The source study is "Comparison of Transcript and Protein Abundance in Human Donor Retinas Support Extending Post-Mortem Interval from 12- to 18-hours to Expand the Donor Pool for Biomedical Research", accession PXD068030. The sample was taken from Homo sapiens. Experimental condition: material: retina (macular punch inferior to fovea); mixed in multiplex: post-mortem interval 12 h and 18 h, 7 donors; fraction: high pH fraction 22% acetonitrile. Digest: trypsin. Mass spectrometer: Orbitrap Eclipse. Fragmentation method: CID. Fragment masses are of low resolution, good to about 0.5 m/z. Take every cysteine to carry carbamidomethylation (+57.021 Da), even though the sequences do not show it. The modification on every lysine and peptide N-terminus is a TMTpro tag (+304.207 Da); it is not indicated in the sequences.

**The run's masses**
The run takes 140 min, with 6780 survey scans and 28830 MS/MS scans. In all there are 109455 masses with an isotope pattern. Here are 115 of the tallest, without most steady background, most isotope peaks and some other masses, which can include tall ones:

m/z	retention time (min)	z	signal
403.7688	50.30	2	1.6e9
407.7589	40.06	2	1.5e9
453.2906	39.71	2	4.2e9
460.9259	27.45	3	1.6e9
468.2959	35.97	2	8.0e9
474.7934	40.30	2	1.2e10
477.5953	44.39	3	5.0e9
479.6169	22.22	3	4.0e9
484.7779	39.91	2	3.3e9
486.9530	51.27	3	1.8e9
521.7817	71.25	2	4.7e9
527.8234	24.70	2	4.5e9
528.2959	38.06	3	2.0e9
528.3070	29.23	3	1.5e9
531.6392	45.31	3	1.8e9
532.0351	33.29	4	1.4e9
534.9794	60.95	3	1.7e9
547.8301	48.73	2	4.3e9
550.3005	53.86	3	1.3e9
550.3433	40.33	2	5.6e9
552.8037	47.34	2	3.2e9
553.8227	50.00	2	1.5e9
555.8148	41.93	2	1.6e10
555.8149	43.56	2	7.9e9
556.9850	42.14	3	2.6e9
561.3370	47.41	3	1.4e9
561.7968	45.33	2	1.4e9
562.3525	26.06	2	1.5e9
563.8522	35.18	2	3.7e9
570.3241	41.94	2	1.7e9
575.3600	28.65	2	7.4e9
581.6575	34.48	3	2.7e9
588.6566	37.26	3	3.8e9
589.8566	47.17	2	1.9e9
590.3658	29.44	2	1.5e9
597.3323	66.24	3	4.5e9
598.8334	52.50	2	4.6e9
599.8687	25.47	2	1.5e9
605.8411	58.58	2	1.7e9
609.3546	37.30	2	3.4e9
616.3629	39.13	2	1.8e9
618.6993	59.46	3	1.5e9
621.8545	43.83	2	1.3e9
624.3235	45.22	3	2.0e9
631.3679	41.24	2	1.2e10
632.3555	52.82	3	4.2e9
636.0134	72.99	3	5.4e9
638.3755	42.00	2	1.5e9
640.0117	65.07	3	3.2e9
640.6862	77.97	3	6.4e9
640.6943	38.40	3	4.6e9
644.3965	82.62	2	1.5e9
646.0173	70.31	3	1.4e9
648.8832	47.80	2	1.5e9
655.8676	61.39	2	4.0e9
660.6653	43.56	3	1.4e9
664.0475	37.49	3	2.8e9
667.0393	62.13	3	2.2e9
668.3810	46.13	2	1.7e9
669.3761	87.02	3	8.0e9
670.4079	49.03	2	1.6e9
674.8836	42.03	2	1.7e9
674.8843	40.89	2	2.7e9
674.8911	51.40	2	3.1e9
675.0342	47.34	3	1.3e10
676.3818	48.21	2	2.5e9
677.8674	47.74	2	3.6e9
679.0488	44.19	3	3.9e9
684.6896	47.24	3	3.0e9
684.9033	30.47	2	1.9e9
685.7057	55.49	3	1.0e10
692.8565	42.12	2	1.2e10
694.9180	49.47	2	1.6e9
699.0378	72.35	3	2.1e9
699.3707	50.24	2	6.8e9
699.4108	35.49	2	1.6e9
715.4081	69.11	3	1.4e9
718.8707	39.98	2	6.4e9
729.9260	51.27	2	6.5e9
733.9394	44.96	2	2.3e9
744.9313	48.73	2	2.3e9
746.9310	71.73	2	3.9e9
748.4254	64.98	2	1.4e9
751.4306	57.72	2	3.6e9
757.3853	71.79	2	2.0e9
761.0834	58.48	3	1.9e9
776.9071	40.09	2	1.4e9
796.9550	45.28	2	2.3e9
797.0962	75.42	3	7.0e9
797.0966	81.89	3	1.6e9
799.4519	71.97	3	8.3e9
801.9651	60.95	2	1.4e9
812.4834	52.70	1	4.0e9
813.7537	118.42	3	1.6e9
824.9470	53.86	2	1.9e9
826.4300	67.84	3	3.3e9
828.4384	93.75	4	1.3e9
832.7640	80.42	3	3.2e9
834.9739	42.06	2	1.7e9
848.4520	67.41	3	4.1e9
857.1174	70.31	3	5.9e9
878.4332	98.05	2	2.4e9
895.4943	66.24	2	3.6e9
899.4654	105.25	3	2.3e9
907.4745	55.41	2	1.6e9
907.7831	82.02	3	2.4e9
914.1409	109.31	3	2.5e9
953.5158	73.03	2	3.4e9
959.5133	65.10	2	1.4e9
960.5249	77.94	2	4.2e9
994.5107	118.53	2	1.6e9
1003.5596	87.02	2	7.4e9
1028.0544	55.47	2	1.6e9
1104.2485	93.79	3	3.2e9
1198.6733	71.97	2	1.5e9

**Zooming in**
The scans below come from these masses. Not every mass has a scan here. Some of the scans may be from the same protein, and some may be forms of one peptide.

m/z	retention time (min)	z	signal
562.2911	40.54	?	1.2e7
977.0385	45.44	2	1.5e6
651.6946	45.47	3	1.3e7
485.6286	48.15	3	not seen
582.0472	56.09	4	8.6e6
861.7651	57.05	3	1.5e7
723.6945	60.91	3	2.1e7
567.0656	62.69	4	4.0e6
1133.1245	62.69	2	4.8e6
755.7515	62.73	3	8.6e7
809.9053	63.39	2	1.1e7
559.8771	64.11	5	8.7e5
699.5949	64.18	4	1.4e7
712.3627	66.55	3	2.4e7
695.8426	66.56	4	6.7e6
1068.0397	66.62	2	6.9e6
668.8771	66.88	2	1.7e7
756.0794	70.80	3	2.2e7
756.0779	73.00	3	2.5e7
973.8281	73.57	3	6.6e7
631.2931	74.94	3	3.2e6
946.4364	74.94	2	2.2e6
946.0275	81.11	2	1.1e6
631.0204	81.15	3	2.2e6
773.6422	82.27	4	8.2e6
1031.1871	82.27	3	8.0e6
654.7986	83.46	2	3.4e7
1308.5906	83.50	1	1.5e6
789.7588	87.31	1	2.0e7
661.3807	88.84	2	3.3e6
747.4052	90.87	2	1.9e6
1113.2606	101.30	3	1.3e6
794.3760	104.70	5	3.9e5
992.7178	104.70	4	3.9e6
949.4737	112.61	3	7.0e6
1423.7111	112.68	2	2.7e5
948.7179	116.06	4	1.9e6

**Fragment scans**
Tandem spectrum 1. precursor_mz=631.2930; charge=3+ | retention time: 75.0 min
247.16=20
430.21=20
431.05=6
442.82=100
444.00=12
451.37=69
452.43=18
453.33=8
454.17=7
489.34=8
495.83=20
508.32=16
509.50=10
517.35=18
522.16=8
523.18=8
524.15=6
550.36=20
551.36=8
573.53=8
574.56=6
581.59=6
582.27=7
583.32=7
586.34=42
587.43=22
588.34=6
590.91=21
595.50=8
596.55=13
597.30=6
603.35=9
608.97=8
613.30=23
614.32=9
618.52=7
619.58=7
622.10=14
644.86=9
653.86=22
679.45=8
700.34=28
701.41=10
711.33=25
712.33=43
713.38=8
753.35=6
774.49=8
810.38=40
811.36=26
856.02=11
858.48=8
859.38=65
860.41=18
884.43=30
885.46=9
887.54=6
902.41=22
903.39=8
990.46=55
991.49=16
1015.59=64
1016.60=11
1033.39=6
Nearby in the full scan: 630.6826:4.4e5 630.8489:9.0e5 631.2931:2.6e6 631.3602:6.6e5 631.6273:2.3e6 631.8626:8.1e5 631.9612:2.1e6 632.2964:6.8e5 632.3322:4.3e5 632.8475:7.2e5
Top hit: DYEFMW(ox)NPHLGY
Estimated confidence: 0.98
Protein: Creatine kinase B-type (CKB, P12277)
Peak labels: 451.37 y7(2+), 489.34 y4, 517.35 y8(2+), 583.32 b2, 586.34 y5, 587.43 y5+i, 590.91 y9(2+), 644.86 b7-18(2+), 653.86 b7(2+), 700.34 y6, 701.41 y6+i, 712.33 b3, 713.38 b3+i, 856.02 b11(2+), 859.38 b4, 860.41 b4+i, 902.41 y7, 903.39 y7+i, 990.46 b5, 991.49 b5+i, 1033.39 y8

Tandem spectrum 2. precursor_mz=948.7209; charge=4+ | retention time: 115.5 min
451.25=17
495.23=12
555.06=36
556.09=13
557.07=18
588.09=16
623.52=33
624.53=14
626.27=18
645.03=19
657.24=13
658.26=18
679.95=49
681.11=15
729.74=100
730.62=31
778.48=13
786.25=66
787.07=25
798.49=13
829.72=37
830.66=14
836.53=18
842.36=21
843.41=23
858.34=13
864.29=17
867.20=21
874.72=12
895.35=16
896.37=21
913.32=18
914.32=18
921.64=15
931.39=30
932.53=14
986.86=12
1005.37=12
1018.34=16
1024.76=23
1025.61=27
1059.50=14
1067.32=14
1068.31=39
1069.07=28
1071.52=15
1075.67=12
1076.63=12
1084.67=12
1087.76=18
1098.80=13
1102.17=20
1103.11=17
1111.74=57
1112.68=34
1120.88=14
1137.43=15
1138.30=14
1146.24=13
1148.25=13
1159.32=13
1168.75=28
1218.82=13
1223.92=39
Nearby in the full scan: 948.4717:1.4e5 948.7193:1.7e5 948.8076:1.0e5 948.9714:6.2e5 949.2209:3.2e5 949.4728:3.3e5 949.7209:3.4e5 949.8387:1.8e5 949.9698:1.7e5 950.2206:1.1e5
Top hit: VLVNLSEDALVLSSEEGAAAYN(deam)GIGTATN(deam)GSFCR
Estimated confidence: 0.50
Alternative assignments: none of these (0.50)
Protein: Beta-1-syntrophin (SNTB1, Q13884), if the peptide is right
Peak labels: 623.52 b9(2+), 626.27 y5, 829.72 b13(2+), 842.36 y7, 867.20 y17(2+), 895.35 y18(2+) or y8-18, 896.37 y8-17, 913.32 y8, 1024.76 y20(2+), 1068.31 y21(2+), 1071.52 y10, 1111.74 y22(2+), 1137.43 b20(2+), 1218.82 b21(2+)

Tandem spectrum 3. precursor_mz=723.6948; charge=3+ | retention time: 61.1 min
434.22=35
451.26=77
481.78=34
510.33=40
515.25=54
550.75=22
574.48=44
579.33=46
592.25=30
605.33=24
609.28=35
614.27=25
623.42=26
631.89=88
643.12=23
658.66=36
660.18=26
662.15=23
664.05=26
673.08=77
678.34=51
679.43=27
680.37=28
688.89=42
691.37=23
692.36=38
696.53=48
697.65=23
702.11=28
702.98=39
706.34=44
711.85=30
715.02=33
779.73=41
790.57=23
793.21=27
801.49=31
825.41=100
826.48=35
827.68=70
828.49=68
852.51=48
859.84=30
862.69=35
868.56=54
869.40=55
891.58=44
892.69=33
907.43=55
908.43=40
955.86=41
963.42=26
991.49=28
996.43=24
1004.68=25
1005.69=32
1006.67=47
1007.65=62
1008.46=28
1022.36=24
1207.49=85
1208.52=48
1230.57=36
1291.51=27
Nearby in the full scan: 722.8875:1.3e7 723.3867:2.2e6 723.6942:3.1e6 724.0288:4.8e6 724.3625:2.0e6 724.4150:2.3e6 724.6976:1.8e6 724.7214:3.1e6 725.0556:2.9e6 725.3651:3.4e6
Top hit: EPFFHGQDNYDQLVR
Estimated confidence: 0.99
Protein: Casein kinase II subunit alpha' (CSNK2A2, P19784)
Peak labels: 434.22 b1, 481.78 b5(2+), 510.33 b6(2+), 515.25 y4, 574.48 b7(2+), 631.89 b8(2+), 673.08 y11(2+), 678.34 b3, 679.43 b3+i, 688.89 b9(2+), 825.41 b4, 826.48 b4+i, 859.84 y14-17(2+) or y14-18(2+), 868.56 y14(2+), 907.43 y7, 908.43 y7+i, 991.49 a6, 1022.36 y8, 1207.49 y10, 1208.52 y10+i

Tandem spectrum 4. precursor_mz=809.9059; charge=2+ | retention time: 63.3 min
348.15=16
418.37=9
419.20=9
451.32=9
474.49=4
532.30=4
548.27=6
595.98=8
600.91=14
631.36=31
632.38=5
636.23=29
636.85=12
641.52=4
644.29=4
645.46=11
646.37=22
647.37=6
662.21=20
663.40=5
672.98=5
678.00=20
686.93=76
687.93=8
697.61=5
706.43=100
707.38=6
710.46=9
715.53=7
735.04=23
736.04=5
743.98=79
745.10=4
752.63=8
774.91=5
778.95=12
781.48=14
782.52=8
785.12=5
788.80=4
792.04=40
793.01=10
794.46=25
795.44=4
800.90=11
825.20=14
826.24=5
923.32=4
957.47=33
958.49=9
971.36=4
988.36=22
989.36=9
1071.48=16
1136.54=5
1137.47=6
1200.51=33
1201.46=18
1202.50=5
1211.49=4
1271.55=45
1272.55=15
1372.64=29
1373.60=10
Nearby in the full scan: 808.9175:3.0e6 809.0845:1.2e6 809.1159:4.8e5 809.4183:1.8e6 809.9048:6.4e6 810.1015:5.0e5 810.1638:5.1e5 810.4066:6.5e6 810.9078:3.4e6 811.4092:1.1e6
Top hit: INVYYNEATGGN
Estimated confidence: 0.99
Protein: Tubulin beta-4A chain (TUBB4A, P04350)
Peak labels: 348.15 y4, 418.37 b1, 419.20 y5, 532.30 b2, 548.27 y6, 631.36 b3, 632.38 b3+i, 644.29 y7-18, 662.21 y7, 663.40 y7+i, 794.46 b4, 795.44 b4+i, 800.90 parent-18(2+), 825.20 y8, 826.24 y8+i, 957.47 b5, 958.49 b5+i, 971.36 y9-17, 988.36 y9, 989.36 y9+i, 1071.48 b6, 1200.51 b7, 1201.46 y11, 1202.50 y11+i, 1271.55 b8, 1272.55 b8+i, 1372.64 b9, 1373.60 b9+i

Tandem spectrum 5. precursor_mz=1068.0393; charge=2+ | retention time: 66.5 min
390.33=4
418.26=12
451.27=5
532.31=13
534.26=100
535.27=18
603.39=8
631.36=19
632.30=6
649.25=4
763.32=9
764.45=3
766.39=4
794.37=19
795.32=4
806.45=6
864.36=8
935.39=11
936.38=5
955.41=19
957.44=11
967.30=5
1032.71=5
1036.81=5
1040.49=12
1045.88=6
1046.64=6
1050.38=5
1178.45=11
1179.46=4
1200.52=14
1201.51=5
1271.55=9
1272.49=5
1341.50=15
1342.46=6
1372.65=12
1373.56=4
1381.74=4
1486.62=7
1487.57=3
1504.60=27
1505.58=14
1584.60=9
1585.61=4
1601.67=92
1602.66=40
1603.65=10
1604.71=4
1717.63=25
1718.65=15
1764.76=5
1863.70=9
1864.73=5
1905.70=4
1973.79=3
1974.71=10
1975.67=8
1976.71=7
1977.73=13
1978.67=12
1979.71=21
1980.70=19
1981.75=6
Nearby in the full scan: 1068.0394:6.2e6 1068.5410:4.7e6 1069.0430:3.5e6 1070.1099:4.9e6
Compared with scan 4, this peptide measures about 516.27 Da heavier. Recurring here: that scan's b1, b2, b3, b4, b5, b7, b8 and b9. Shifted by that mass: that scan's y4 to 864.36 (y8 here), y5 to 935.39 (y9 here), y7 to 1178.45 (y11 here), y8 to 1341.50 (y12 here), y9 to 1504.60 (y13 here).
Top hit: INVYYNEATGGN(deam)YVPR
Estimated confidence: 0.99
Protein: Tubulin beta-4A chain (TUBB4A, P04350)
Peak labels: 390.33 a1, 418.26 b1, 532.31 b2, 534.26 y4, 535.27 y4+i, 603.39 a3, 631.36 b3, 649.25 y5, 763.32 y7, 764.45 y7+i, 766.39 a4, 794.37 b4, 795.32 b4+i, 864.36 y8, 935.39 y9, 936.38 y9+i, 957.44 b5, 1178.45 y11, 1179.46 y11+i, 1200.52 b7, 1201.51 b7+i, 1271.55 b8, 1272.49 b8+i, 1341.50 y12, 1342.46 y12+i, 1372.65 b9, 1373.56 b9+i, 1504.60 y13, 1505.58 y13+i, 1584.60 b12-17, 1601.67 b12, 1602.66 b12+i, 1603.65 y14, 1604.71 y14+i, 1717.63 y15, 1718.65 y15+i, 1764.76 b13, 1863.70 b14, 1864.73 b14+i

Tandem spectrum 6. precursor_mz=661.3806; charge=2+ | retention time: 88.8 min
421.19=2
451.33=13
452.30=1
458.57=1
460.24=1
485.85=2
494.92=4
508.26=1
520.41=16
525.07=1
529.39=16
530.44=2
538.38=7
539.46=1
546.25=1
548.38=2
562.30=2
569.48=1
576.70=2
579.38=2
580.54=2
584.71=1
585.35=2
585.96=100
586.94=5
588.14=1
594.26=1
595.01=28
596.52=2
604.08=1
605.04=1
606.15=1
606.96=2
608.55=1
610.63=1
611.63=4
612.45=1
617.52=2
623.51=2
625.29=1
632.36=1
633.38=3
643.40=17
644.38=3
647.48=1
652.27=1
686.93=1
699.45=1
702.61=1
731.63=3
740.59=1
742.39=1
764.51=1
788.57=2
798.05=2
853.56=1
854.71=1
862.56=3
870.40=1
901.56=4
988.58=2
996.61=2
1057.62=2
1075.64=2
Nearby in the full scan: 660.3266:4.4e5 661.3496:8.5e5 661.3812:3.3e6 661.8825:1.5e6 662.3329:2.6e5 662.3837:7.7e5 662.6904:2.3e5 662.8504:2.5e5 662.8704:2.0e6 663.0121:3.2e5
Top hit: LAVEALSSLD
Estimated confidence: 0.90
Protein: Creatine kinase B-type (CKB, P12277)
Peak labels: 901.56 b6, 988.58 b7

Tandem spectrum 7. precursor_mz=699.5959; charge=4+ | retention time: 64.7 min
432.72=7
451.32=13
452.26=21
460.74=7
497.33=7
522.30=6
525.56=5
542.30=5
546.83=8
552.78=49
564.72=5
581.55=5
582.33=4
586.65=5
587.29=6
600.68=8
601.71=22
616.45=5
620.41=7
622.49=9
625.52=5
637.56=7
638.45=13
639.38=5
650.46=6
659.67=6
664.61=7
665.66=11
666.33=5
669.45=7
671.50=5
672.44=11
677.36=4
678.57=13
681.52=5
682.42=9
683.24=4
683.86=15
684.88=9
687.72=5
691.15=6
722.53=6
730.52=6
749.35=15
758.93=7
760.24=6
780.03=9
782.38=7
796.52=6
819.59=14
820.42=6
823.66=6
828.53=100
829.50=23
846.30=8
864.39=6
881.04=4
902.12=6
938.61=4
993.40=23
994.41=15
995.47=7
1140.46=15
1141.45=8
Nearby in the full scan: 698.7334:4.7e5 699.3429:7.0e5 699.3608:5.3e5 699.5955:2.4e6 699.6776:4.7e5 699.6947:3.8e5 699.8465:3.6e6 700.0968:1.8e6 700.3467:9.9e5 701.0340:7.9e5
Top hit: FPAEDEFPDLSAHN(deam)NHM(ox)AK
Estimated confidence: 0.85
Alternative assignments: FPAEDEFPDLSAHNN(deam)HM(ox)AK (0.10)
Protein: Creatine kinase B-type (CKB, P12277)
Peak labels, taking the likeliest candidate: 451.32 y1, 452.26 b1, 522.30 y2, 552.78 y12(3+), 601.71 y13(3+), 620.41 b3, 622.49 y8(2+), 665.66 y9(2+), 669.45 y3, 749.35 b4, 780.03 y11(2+), 819.59 y12-18(2+), 828.53 y12(2+), 864.39 b5, 881.04 b13(2+), 993.40 b6, 994.41 b6+i, 1140.46 b7, 1141.45 b7+i

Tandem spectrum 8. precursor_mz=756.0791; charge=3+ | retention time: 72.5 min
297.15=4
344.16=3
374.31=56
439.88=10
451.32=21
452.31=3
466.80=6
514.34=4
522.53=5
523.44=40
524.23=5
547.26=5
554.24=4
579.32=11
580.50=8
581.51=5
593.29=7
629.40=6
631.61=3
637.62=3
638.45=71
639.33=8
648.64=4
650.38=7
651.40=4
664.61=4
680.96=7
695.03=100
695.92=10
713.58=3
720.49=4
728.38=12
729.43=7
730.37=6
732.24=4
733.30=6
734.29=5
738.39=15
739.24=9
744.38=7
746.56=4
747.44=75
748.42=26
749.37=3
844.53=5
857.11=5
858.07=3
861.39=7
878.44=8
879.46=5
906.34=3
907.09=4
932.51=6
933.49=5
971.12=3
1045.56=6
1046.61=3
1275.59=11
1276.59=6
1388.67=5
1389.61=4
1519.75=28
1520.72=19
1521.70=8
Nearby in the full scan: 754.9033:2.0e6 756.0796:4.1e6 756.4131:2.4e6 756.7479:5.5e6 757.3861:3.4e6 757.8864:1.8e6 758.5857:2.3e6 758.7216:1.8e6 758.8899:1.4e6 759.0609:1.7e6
Top hit: LEQ(deam)GQAIDDLMPAQK
Estimated confidence: 0.60
Alternative assignments: LEQGQ(deam)AIDDLMPAQK (0.35)
Protein: Creatine kinase B-type (CKB, P12277)
Peak labels, taking the likeliest candidate: 374.31 y4(2+), 439.88 y5(2+), 451.32 y1, 452.31 y1+i, 514.34 b7-18(2+), 523.44 b7(2+), 547.26 b2, 579.32 y2, 629.40 b9-18(2+), 638.45 b9(2+), 650.38 y3, 651.40 y3+i, 695.03 b10(2+), 733.30 b4, 747.44 y4, 748.42 y4+i, 861.39 b5, 878.44 y5, 879.46 y5+i, 932.51 b6, 1045.56 b7, 1046.61 b7+i, 1275.59 b9, 1276.59 b9+i, 1388.67 b10, 1389.61 b10+i, 1519.75 b11, 1520.72 b11+i

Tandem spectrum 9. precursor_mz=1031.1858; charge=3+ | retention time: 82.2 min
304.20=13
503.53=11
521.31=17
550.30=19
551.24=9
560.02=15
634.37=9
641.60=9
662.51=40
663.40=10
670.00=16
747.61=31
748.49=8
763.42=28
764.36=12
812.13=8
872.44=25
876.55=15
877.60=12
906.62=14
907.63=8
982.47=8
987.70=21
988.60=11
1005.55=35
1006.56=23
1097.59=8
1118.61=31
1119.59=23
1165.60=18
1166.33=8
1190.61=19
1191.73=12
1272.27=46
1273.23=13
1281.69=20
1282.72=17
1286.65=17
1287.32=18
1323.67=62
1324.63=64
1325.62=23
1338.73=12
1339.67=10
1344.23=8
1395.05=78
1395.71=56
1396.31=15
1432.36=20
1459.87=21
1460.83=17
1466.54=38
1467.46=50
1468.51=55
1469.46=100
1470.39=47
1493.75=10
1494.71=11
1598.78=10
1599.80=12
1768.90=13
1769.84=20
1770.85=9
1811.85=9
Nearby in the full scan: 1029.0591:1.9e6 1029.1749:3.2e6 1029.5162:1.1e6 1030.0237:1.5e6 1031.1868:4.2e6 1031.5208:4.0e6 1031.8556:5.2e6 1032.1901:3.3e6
Top hit: TDIELEIYGMEGIPEKDMDER
Estimated confidence: 0.99
Protein: BUB3-interacting and GLEBS motif-containing protein ZNF207 (ZNF207, O43670)
Peak labels: 304.20 y2, 521.31 b2, 550.30 y4, 551.24 y4+i, 560.02 b7(2+), 634.37 b3, 641.60 b8(2+), 662.51 y8(2+), 670.00 b9(2+), 747.61 y10(2+), 763.42 b4, 764.36 b4+i, 812.13 y11(2+), 876.55 b5, 987.70 y14(2+), 1005.55 b6, 1006.56 b6+i, 1097.59 y6, 1118.61 b7, 1119.59 b7+i, 1281.69 b8, 1282.72 b8+i, 1323.67 y8, 1324.63 y8+i, 1338.73 b9, 1339.67 b9+i, 1395.05 b19(2+), 1493.75 y10, 1494.71 y10+i, 1598.78 b11, 1599.80 b11+i, 1768.90 b13

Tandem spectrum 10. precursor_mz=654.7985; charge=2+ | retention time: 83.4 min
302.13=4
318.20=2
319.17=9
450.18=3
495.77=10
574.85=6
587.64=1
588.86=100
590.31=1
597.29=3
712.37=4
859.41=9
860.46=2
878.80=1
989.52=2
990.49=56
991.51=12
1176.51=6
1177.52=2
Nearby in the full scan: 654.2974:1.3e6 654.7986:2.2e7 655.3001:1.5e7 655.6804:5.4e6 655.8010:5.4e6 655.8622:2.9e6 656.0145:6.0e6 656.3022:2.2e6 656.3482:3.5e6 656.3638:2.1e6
Against scan 1, this peptide measures about 583.27 Da lighter. Shared peaks include that scan's b3, b4 and b5. Moved by the same mass: scan 1's y7 to 319.17 (y2 here), y8 to 450.18 (y3 here).
Top hit: DYEFMWN
Estimated confidence: 0.99
Protein: Creatine kinase B-type (CKB, P12277)
Peak labels: 302.13 y2-17, 319.17 y2, 450.18 y3, 597.29 y4, 712.37 b3, 859.41 b4, 860.46 b4+i, 990.49 b5, 991.51 b5+i, 1176.51 b6, 1177.52 b6+i

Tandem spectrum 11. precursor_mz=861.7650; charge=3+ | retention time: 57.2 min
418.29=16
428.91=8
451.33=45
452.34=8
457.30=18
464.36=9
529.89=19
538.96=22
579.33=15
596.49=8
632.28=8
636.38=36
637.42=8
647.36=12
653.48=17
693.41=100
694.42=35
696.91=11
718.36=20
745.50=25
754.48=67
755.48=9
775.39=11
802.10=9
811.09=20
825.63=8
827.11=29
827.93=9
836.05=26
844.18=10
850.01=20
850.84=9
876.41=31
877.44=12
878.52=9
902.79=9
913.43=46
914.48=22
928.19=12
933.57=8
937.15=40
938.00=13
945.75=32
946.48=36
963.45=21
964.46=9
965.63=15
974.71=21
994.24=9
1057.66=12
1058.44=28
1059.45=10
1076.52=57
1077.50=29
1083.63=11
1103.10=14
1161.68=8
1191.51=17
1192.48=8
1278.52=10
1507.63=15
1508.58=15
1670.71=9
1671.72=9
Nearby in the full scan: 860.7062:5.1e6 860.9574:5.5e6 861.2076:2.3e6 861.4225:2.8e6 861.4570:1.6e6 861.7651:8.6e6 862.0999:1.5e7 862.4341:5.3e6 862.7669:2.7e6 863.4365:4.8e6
Top hit: IGGDAGTSLN(deam)SNDYGYGGQK
Estimated confidence: 0.30
Alternative assignments: none of these (0.70)
Protein: Far upstream element-binding protein 1 (FUBP1, Q96AE4), if the peptide is right
Peak labels: 418.29 b1, 428.91 y5(2+), 451.33 y1, 452.34 y1+i, 457.30 b2-18 or y6(2+), 538.96 y7(2+) or b9(2+), 579.33 y2, 596.49 b10(2+) or y8(2+), 636.38 y3, 637.42 y3+i, 647.36 b4, 653.48 y9(2+), 693.41 y4, 694.42 y4+i, 696.91 y10(2+) or b12(2+), 718.36 b5, 745.50 b13-18(2+) or y11-18(2+), 754.48 y11(2+) or b13(2+), 775.39 b6, 811.09 y12(2+), 836.05 b14(2+), 876.41 b7, 877.44 b7+i, 913.43 y6, 914.48 y6+i, 933.57 y15(2+), 937.15 b16-18(2+), 945.75 b16(2+), 963.45 b8, 964.46 b8+i, 965.63 b17-18(2+), 974.71 b17(2+), 1076.52 y7 or b9, 1083.63 y19(2+), 1191.51 y8, 1192.48 y8+i, 1278.52 b11, 1507.63 y11 or b13, 1670.71 b14, 1671.72 b14+i

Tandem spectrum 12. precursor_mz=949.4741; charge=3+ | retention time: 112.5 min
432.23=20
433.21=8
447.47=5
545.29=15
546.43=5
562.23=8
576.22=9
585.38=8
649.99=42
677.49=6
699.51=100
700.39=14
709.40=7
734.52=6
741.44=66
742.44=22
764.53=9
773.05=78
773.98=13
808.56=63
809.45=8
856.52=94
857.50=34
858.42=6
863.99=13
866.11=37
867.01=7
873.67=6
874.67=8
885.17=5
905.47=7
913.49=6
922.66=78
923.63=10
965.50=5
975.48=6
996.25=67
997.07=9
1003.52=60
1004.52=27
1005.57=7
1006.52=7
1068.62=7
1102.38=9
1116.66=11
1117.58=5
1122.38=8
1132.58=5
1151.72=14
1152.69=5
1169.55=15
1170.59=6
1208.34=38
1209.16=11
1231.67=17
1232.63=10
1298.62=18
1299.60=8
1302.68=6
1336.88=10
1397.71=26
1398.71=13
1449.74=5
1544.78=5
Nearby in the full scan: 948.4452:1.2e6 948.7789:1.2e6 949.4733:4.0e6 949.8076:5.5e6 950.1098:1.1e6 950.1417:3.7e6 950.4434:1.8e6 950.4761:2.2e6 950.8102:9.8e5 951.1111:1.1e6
Top hit: VAGDEETYEVFADLFDPVIQER
Estimated confidence: 0.99
Protein: Creatine kinase U-type, mitochondrial (CKMT1A, P12532)
Peak labels: 432.23 y3, 433.21 y3+i, 447.47 a2, 545.29 y4, 546.43 y4+i, 585.38 b8(2+), 649.99 b9(2+), 699.51 b10(2+), 741.44 y6, 742.44 y6+i, 773.05 b11(2+), 808.56 b12(2+), 856.52 y7, 857.50 y7+i, 866.11 b13(2+), 905.47 b6, 913.49 b14-18(2+), 922.66 b14(2+), 996.25 b15(2+), 1003.52 y8, 1004.52 y8+i, 1006.52 b7, 1102.38 b17(2+), 1116.66 y9, 1117.58 y9+i, 1151.72 b18(2+), 1169.55 b8, 1170.59 b8+i, 1208.34 b19(2+), 1231.67 y10, 1232.63 y10+i, 1298.62 b9, 1299.60 b9+i, 1302.68 y11, 1336.88 b21(2+), 1397.71 b10, 1398.71 b10+i, 1449.74 y12, 1544.78 b11

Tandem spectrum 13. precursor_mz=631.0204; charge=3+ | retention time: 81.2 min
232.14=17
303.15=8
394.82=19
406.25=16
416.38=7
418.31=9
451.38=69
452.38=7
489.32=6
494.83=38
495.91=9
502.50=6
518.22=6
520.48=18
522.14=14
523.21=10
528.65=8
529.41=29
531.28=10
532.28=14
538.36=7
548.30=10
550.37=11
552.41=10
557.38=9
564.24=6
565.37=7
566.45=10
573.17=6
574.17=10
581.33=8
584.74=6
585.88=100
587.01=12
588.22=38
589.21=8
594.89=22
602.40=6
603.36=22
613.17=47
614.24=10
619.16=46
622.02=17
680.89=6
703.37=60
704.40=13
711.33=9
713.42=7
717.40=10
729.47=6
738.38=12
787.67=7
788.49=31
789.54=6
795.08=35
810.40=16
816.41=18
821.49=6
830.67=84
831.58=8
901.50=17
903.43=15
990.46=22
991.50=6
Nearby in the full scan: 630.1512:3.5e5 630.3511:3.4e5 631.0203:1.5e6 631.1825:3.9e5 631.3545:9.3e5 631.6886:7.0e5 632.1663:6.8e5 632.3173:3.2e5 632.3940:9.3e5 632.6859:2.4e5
Top hit: LAVEALSSLDGDLAGR
Estimated confidence: 0.99
Protein: Creatine kinase B-type (CKB, P12277)
Peak labels: 232.14 y2, 303.15 y3, 416.38 y4, 418.31 b1, 451.38 b6(2+), 489.32 b2, 494.83 b7(2+), 529.41 b8-18(2+), 531.28 y5, 538.36 b8(2+), 552.41 y11(2+), 585.88 b9-18(2+), 588.22 y6, 589.21 y6+i, 594.89 b9(2+), 680.89 b11(2+), 703.37 y7, 704.40 y7+i, 717.40 b4, 729.47 b12-18(2+), 738.38 b12(2+), 788.49 b5, 789.54 b5+i, 795.08 b13(2+), 816.41 y8, 821.49 b14-18(2+), 830.67 b14(2+), 901.50 b6, 903.43 y9, 990.46 y10, 991.50 y10+i

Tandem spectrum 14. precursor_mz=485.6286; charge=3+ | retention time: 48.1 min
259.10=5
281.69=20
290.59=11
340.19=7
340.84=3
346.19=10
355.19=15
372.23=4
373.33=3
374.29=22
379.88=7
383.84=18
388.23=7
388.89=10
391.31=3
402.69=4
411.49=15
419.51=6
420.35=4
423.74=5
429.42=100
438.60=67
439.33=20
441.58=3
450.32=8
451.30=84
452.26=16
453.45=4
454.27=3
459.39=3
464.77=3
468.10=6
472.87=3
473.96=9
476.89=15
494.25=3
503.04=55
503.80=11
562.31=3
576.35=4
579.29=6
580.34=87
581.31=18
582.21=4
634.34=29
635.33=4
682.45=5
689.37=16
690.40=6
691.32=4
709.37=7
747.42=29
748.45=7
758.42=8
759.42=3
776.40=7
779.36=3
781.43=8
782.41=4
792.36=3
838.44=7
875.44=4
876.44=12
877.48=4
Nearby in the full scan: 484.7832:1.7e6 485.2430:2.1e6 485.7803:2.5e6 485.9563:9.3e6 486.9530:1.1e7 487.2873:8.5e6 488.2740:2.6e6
Top hit: GDVISVEK
Estimated confidence: 0.99
Protein: Integrin-linked kinase-associated serine/threonine phosphatase 2C (ILKAP, Q9H0C8)
Peak labels: 290.59 y2(2+), 383.84 y4(2+), 388.89 b5(2+), 429.42 b6-18(2+), 438.60 b6(2+), 451.30 y1, 452.26 y1+i, 503.04 b7(2+), 562.31 y2-18, 576.35 b3, 580.34 y2, 581.31 y2+i, 689.37 b4, 690.40 b4+i, 758.42 b5-18, 759.42 b5-18+i, 776.40 b5, 875.44 b6

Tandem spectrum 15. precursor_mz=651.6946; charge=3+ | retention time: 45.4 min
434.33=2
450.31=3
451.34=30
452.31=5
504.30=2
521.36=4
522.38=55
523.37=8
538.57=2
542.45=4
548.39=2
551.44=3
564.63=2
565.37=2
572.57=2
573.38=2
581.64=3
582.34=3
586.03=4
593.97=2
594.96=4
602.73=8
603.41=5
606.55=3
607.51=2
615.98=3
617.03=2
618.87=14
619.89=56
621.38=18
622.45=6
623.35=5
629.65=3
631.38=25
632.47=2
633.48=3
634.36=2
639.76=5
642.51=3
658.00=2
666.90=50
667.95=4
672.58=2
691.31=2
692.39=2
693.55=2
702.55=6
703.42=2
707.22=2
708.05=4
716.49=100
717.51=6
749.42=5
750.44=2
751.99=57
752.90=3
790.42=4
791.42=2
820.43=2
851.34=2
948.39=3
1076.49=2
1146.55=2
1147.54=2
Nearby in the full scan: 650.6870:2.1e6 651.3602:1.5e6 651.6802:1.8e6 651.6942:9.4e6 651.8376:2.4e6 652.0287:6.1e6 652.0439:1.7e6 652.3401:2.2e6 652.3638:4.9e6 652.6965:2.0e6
Top hit: EAWEQQQGAVAK
Estimated confidence: 0.99
Protein: Nucleolar protein 9 (NOP9, Q86U38)
Peak labels: 451.34 y1, 452.31 y1+i, 504.30 y2-18, 522.38 y2, 523.37 y2+i, 621.38 y3, 622.45 y3+i, 631.38 b8(2+), 666.90 b9(2+), 691.31 b3, 716.49 b10(2+), 749.42 y5, 750.44 y5+i, 751.99 b11(2+), 820.43 b4, 948.39 b5, 1076.49 b6

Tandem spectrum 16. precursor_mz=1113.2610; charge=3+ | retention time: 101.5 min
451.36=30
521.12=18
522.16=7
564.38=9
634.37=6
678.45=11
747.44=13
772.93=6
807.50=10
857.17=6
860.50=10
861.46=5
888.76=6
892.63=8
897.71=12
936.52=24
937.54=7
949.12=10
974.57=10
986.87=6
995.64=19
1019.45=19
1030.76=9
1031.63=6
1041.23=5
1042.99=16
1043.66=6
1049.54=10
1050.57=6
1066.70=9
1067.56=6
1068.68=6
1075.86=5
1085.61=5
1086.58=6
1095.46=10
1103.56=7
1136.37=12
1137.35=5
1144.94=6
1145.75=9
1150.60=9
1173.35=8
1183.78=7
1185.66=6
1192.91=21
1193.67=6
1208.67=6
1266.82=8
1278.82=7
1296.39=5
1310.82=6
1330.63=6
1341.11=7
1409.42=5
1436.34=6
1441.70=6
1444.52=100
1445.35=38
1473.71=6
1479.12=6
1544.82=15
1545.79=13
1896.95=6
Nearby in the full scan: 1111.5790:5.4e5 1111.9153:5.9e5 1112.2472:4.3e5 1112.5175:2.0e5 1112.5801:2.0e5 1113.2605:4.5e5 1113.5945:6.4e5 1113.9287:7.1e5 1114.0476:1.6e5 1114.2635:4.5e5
Top hit: DDVILNEPSADAPAALYQTIEENIK
Estimated confidence: 0.99
Protein: Integral membrane protein 2B (ITM2B, Q9Y287)
Peak labels: 451.36 y1, 564.38 y2, 634.37 b3, 678.45 y3, 747.44 b4, 772.93 b12(2+), 807.50 y4, 857.17 b14(2+), 860.50 b5, 861.46 b5+i, 892.63 b15(2+), 897.71 y13(2+), 936.52 y5, 937.54 y5+i, 949.12 b16(2+), 974.57 b6, 1030.76 b17(2+), 1049.54 y6, 1050.57 y6+i, 1086.58 b7-17, 1103.56 b7, 1136.37 b19-18(2+), 1150.60 y7, 1192.91 b20-18(2+), 1278.82 y8, 1296.39 y21(2+), 1441.70 y9, 1444.52 b24(2+), 1473.71 b11, 1544.82 b12, 1545.79 b12+i, 1896.95 b16

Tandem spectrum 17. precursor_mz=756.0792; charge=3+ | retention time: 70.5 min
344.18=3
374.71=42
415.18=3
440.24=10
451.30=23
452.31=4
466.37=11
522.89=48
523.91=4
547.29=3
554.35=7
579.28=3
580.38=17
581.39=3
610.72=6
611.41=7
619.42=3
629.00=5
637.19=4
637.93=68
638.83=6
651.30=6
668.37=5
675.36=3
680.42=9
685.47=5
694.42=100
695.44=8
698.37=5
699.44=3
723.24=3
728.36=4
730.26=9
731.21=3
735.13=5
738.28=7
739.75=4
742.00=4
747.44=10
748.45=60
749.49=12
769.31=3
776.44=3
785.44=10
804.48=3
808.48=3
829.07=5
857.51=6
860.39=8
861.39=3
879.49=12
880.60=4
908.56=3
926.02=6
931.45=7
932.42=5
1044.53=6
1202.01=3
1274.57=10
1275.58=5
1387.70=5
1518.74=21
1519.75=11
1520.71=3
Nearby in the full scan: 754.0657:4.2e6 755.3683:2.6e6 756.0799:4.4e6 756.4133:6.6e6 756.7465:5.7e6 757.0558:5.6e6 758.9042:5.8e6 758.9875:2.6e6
Top hit: LEQGQAIDDLMPAQ(deam)K
Estimated confidence: 0.95
Protein: Creatine kinase B-type (CKB, P12277)
Peak labels: 374.71 y4(2+), 440.24 y5(2+), 451.30 y1, 452.31 y1+i, 466.37 b6(2+), 522.89 b7(2+), 547.29 b2, 554.35 y7(2+), 580.38 y2, 581.39 y2+i, 637.93 b9(2+), 651.30 y3, 668.37 y9(2+), 675.36 b3, 685.47 b10-18(2+), 694.42 b10(2+), 748.45 y4, 749.49 y4+i, 808.48 b12(2+), 860.39 b5 or y13(2+), 879.49 y5, 880.60 y5+i, 908.56 b14(2+), 931.45 b6, 932.42 b6+i, 1044.53 b7, 1274.57 b9, 1275.58 b9+i, 1387.70 b10, 1518.74 b11, 1519.75 b11+i

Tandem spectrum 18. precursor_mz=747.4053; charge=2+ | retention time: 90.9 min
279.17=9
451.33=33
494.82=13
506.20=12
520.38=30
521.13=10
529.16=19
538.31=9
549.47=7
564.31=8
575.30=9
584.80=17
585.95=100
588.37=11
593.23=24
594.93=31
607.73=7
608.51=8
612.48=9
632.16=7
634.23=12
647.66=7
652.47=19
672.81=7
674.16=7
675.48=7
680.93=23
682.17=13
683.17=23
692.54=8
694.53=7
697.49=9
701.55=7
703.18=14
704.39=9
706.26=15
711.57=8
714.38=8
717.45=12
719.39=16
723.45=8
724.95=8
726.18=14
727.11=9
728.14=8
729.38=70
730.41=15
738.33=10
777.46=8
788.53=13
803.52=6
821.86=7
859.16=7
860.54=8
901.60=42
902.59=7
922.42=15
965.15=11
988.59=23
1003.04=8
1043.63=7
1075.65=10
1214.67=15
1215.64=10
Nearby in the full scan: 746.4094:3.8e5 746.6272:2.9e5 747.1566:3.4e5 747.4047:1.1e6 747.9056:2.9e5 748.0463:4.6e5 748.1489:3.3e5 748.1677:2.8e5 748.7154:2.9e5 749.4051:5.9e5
Compared with scan 13, this peptide measures about 397.24 Da lighter. The peaks in common include that scan's b4, b5 and b6. Shifted by that mass: scan 13's y9 to 506.20 (y5 here), y10 to 593.23 (y6 here).
Top hit: LAVEALSSLDGD
Estimated confidence: 0.99
Protein: Creatine kinase B-type (CKB, P12277)
Peak labels: 506.20 y5, 588.37 b3, 593.23 y6, 706.26 y7, 717.45 b4, 738.33 parent-18(2+), 777.46 y8, 788.53 b5, 901.60 b6, 902.59 b6+i, 988.59 b7, 1075.65 b8

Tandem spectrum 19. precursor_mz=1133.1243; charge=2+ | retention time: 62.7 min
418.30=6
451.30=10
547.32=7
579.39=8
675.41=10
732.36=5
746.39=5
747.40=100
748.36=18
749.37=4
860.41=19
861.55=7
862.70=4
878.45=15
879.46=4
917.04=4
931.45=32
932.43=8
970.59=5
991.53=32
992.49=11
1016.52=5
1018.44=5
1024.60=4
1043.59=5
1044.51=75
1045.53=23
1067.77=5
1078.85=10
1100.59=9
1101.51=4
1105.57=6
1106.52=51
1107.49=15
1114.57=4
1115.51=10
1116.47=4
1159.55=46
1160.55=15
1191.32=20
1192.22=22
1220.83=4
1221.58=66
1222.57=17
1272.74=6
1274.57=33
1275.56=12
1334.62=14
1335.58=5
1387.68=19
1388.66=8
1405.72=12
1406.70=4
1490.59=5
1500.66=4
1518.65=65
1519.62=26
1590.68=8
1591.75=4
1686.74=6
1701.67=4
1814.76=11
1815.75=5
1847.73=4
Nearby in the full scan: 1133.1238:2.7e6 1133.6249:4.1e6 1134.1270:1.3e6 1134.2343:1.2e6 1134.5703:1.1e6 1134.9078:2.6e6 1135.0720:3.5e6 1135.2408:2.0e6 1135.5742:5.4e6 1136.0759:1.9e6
Compared with scan 17, this peptide measures about 0.98 Da lighter. Recurring here: that scan's b2, b3, b6, b7, b9, b10, b11 and y1.
Top hit: LEQGQAIDDLMPAQK
Estimated confidence: 0.99
Protein: Creatine kinase B-type (CKB, P12277)
Peak labels: 418.30 b1, 451.30 y1, 547.32 b2, 579.39 y2, 675.41 b3, 732.36 b4, 747.40 y4, 748.36 y4+i, 860.41 b5, 861.55 b5+i, 878.45 y5, 879.46 y5+i, 931.45 b6, 932.43 b6+i, 991.53 y6, 992.49 y6+i, 1016.52 a7, 1044.51 b7, 1045.53 b7+i, 1106.52 y7, 1107.49 y7+i, 1159.55 b8, 1160.55 b8+i, 1221.58 y8, 1222.57 y8+i, 1274.57 b9, 1275.56 b9+i, 1334.62 y9, 1335.58 y9+i, 1387.68 b10, 1405.72 y10, 1406.70 y10+i, 1500.66 b11-18, 1518.65 b11, 1519.62 b11+i, 1590.68 y12, 1591.75 y12+i, 1686.74 b13, 1814.76 b14, 1815.75 b14+i, 1847.73 y14

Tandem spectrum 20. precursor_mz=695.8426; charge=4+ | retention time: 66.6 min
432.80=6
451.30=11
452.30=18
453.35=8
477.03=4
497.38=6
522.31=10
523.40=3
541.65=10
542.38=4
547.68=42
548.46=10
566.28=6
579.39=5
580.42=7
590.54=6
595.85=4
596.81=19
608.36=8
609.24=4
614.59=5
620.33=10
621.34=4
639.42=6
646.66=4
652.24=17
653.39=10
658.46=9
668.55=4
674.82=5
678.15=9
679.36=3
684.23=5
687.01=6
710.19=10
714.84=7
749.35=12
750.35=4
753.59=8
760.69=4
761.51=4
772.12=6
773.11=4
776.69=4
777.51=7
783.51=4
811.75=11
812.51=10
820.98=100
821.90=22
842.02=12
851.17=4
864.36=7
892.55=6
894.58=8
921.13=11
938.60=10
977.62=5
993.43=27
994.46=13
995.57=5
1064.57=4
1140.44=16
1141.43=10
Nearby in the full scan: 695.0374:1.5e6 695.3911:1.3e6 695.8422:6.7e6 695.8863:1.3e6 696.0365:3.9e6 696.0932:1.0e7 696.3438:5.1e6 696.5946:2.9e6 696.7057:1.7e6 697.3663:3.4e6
Against scan 7, the neutral mass is about 15.01 Da lighter. The peaks in common include that scan's b1, b3, b4, b5, b6, b7, y1 and y2. Moved by the same mass, divided by the ion's charge: scan 7's y9(2+) to 658.46, y12(2+) to 820.98, y12(3+) to 547.68, y13(3+) to 596.81.
Top hit: FPAEDEFPDLSAHN(deam)N(deam)HMAK
Estimated confidence: 0.95
Protein: Creatine kinase B-type (CKB, P12277)
Peak labels: 451.30 y1, 452.30 b1, 522.31 y2, 523.40 y2+i, 547.68 y12(3+), 596.81 y13(3+), 620.33 b3, 621.34 b3+i, 653.39 y3, 658.46 y9(2+), 678.15 y15(3+), 710.19 b16(3+), 714.84 y10(2+), 749.35 b4, 750.35 b4+i, 820.98 y12(2+), 864.36 b5, 894.58 y13(2+), 938.60 b14(2+), 993.43 b6, 994.46 b6+i, 1064.57 b16(2+), 1140.44 b7, 1141.43 b7+i

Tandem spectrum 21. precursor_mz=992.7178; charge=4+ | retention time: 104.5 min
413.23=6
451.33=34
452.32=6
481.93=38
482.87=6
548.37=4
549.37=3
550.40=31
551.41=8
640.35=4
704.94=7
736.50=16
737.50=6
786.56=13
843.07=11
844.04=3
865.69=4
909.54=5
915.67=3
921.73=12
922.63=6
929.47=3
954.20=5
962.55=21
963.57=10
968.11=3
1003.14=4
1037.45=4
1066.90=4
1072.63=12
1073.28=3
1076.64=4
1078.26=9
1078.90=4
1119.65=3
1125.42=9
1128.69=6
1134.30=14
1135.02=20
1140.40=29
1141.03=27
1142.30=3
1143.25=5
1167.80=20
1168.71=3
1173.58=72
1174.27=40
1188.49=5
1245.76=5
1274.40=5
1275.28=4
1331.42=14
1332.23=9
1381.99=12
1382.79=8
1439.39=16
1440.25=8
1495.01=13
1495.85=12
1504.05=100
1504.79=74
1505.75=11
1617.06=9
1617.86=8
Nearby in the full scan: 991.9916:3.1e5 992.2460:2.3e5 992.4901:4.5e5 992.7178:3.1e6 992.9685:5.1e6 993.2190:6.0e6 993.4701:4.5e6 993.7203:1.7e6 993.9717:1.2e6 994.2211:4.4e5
Top hit: NADGFIDLEEYIGDMYSHDGNTDEPEWVK
Estimated confidence: 0.99
Protein: Calumenin (CALU, O43852)
Peak labels: 451.33 y1, 452.32 y1+i, 481.93 y5(2+), 550.40 y2, 551.41 y2+i, 736.50 y3, 737.50 y3+i, 786.56 b11(2+), 843.07 b12(2+), 865.69 y4, 909.54 y13(2+), 962.55 y5, 963.57 y5+i, 1037.45 b7, 1119.65 b17(2+), 1245.76 b19(2+), 1274.40 b20(2+), 1331.42 b21(2+), 1381.99 b22(2+), 1439.39 b23(2+), 1495.01 b24-18(2+) or b24-17(2+), 1504.05 b24(2+), 1617.06 b26(2+)

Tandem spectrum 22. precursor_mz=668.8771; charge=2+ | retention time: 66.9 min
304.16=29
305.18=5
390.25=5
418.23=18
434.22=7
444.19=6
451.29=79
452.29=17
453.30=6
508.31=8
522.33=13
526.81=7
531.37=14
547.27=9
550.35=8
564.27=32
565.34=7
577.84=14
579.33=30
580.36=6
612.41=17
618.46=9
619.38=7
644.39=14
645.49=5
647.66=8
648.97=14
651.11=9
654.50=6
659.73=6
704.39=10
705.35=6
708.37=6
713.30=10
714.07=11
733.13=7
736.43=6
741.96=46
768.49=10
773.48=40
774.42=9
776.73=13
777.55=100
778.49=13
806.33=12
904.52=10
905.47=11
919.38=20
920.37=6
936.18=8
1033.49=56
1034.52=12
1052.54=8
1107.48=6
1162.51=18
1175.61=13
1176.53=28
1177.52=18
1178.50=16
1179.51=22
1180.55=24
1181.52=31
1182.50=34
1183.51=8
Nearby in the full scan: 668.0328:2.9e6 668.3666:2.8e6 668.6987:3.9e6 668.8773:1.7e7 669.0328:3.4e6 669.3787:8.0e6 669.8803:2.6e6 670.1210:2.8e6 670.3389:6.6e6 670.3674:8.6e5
Top hit: LLIEMEQ(deam)R
Estimated confidence: 0.98
Protein: Creatine kinase B-type (CKB, P12277)
Peak labels: 304.16 y2, 390.25 a1, 418.23 b1, 451.29 y7-18(2+), 531.37 b2, 564.27 y4, 565.34 y4+i, 644.39 b3, 645.49 b3+i, 659.73 parent-18(2+), 773.48 b4, 774.42 b4+i, 806.33 y6, 904.52 b5, 919.38 y7, 920.37 y7+i, 1033.49 b6, 1034.52 b6+i, 1162.51 b7

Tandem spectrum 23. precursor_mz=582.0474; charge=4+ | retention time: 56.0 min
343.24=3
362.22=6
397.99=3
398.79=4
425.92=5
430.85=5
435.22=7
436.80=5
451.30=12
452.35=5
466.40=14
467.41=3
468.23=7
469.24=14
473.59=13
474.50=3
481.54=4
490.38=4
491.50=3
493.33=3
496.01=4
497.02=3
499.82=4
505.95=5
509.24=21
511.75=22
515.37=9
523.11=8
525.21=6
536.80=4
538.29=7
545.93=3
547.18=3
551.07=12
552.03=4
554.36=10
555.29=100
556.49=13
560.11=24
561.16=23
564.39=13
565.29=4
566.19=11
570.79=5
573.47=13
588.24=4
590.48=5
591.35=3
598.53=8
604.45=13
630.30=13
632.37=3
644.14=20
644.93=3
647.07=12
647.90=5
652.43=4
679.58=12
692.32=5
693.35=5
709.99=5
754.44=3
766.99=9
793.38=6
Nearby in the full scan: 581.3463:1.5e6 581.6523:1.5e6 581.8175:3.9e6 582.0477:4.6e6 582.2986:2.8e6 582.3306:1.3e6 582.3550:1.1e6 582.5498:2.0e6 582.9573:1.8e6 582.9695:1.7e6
Relative to scan 3, the neutral mass is about 156.10 Da heavier. Recurring here: scan 3's y4. Shifted by that mass, divided by the ion's charge: that scan's b1 to 590.48 (b2 here), b9(2+) to 766.99 (b10(2+) here).
Top hit: REPFFHGQDNYDQLVR
Estimated confidence: 0.99
Protein: Casein kinase II subunit alpha' (CSNK2A2, P19784)
Peak labels: 511.75 y8(2+) or b10(3+), 515.37 y4, 560.11 b6(2+) or b11-18(3+), 566.19 b11(3+), 590.48 b2, 604.45 y10(2+) or b12(3+), 630.30 y5, 766.99 b10(2+), 793.38 y6

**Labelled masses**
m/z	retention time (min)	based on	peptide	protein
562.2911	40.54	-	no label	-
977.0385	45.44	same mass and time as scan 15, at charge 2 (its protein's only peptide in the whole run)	EAWEQQQGAVAK	NOP9 (rests on one peptide)
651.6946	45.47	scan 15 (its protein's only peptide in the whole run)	EAWEQQQGAVAK	NOP9 (rests on one peptide)
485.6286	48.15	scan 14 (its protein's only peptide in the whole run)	GDVISVEK	ILKAP (rests on one peptide)
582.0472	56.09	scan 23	REPFFHGQDNYDQLVR	CSNK2A2
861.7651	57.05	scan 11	IGGDAGTSLN(deam)SNDYGYGGQK (only a guess)	FUBP1, if the peptide is right
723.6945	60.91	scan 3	EPFFHGQDNYDQLVR	CSNK2A2
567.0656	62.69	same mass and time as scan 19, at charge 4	LEQGQAIDDLMPAQK	CKB
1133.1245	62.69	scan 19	LEQGQAIDDLMPAQK	CKB
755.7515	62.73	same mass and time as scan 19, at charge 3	LEQGQAIDDLMPAQK	CKB
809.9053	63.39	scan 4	INVYYNEATGGN	TUBB4A
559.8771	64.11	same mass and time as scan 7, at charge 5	FPAEDEFPDLSAHN(deam)NHM(ox)AK (site uncertain)	CKB
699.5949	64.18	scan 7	FPAEDEFPDLSAHN(deam)NHM(ox)AK (site uncertain)	CKB
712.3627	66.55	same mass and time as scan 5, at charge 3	INVYYNEATGGN(deam)YVPR	TUBB4A
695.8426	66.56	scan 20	FPAEDEFPDLSAHN(deam)N(deam)HMAK	CKB
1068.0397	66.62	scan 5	INVYYNEATGGN(deam)YVPR	TUBB4A
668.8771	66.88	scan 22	LLIEMEQ(deam)R	CKB
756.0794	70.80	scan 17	LEQGQAIDDLMPAQ(deam)K	CKB
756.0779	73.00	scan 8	LEQ(deam)GQAIDDLMPAQK (site uncertain)	CKB
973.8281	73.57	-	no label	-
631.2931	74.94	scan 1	DYEFMW(ox)NPHLGY	CKB
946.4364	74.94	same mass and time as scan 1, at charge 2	DYEFMW(ox)NPHLGY	CKB
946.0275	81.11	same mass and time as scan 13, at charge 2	LAVEALSSLDGDLAGR	CKB
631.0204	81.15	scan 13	LAVEALSSLDGDLAGR	CKB
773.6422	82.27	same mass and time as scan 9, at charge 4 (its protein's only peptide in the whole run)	TDIELEIYGMEGIPEKDMDER	ZNF207 (rests on one peptide)
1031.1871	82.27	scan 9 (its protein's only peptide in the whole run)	TDIELEIYGMEGIPEKDMDER	ZNF207 (rests on one peptide)
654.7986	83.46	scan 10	DYEFMWN	CKB
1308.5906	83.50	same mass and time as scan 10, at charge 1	DYEFMWN	CKB
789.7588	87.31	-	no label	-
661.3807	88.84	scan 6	LAVEALSSLD	CKB
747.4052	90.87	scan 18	LAVEALSSLDGD	CKB
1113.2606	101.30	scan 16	DDVILNEPSADAPAALYQTIEENIK	ITM2B
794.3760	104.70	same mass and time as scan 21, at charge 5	NADGFIDLEEYIGDMYSHDGNTDEPEWVK	CALU
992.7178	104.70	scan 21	NADGFIDLEEYIGDMYSHDGNTDEPEWVK	CALU
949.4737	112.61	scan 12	VAGDEETYEVFADLFDPVIQER	CKMT1A
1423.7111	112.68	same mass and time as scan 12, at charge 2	VAGDEETYEVFADLFDPVIQER	CKMT1A
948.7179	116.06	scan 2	VLVNLSEDALVLSSEEGAAAYN(deam)GIGTATN(deam)GSFCR (uncertain)	SNTB1, if the peptide is right

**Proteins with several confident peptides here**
- Scans 1, 6, 7, 8, 10, 13, 17, 18, 19, 20 and 22: 8 peptides of Creatine kinase B-type (CKB, P12277). These scans cover residues 14-32, 157-172, 268-279 and 359-381 of its 381 residues.
- Scans 3 and 23: 2 peptides of Casein kinase II subunit alpha' (CSNK2A2, P19784). These scans cover residues 230-245 of its 350 residues.
- Scans 4 and 5: 2 peptides of Tubulin beta-4A chain (TUBB4A, P04350). These scans cover residues 47-62 of its 444 residues.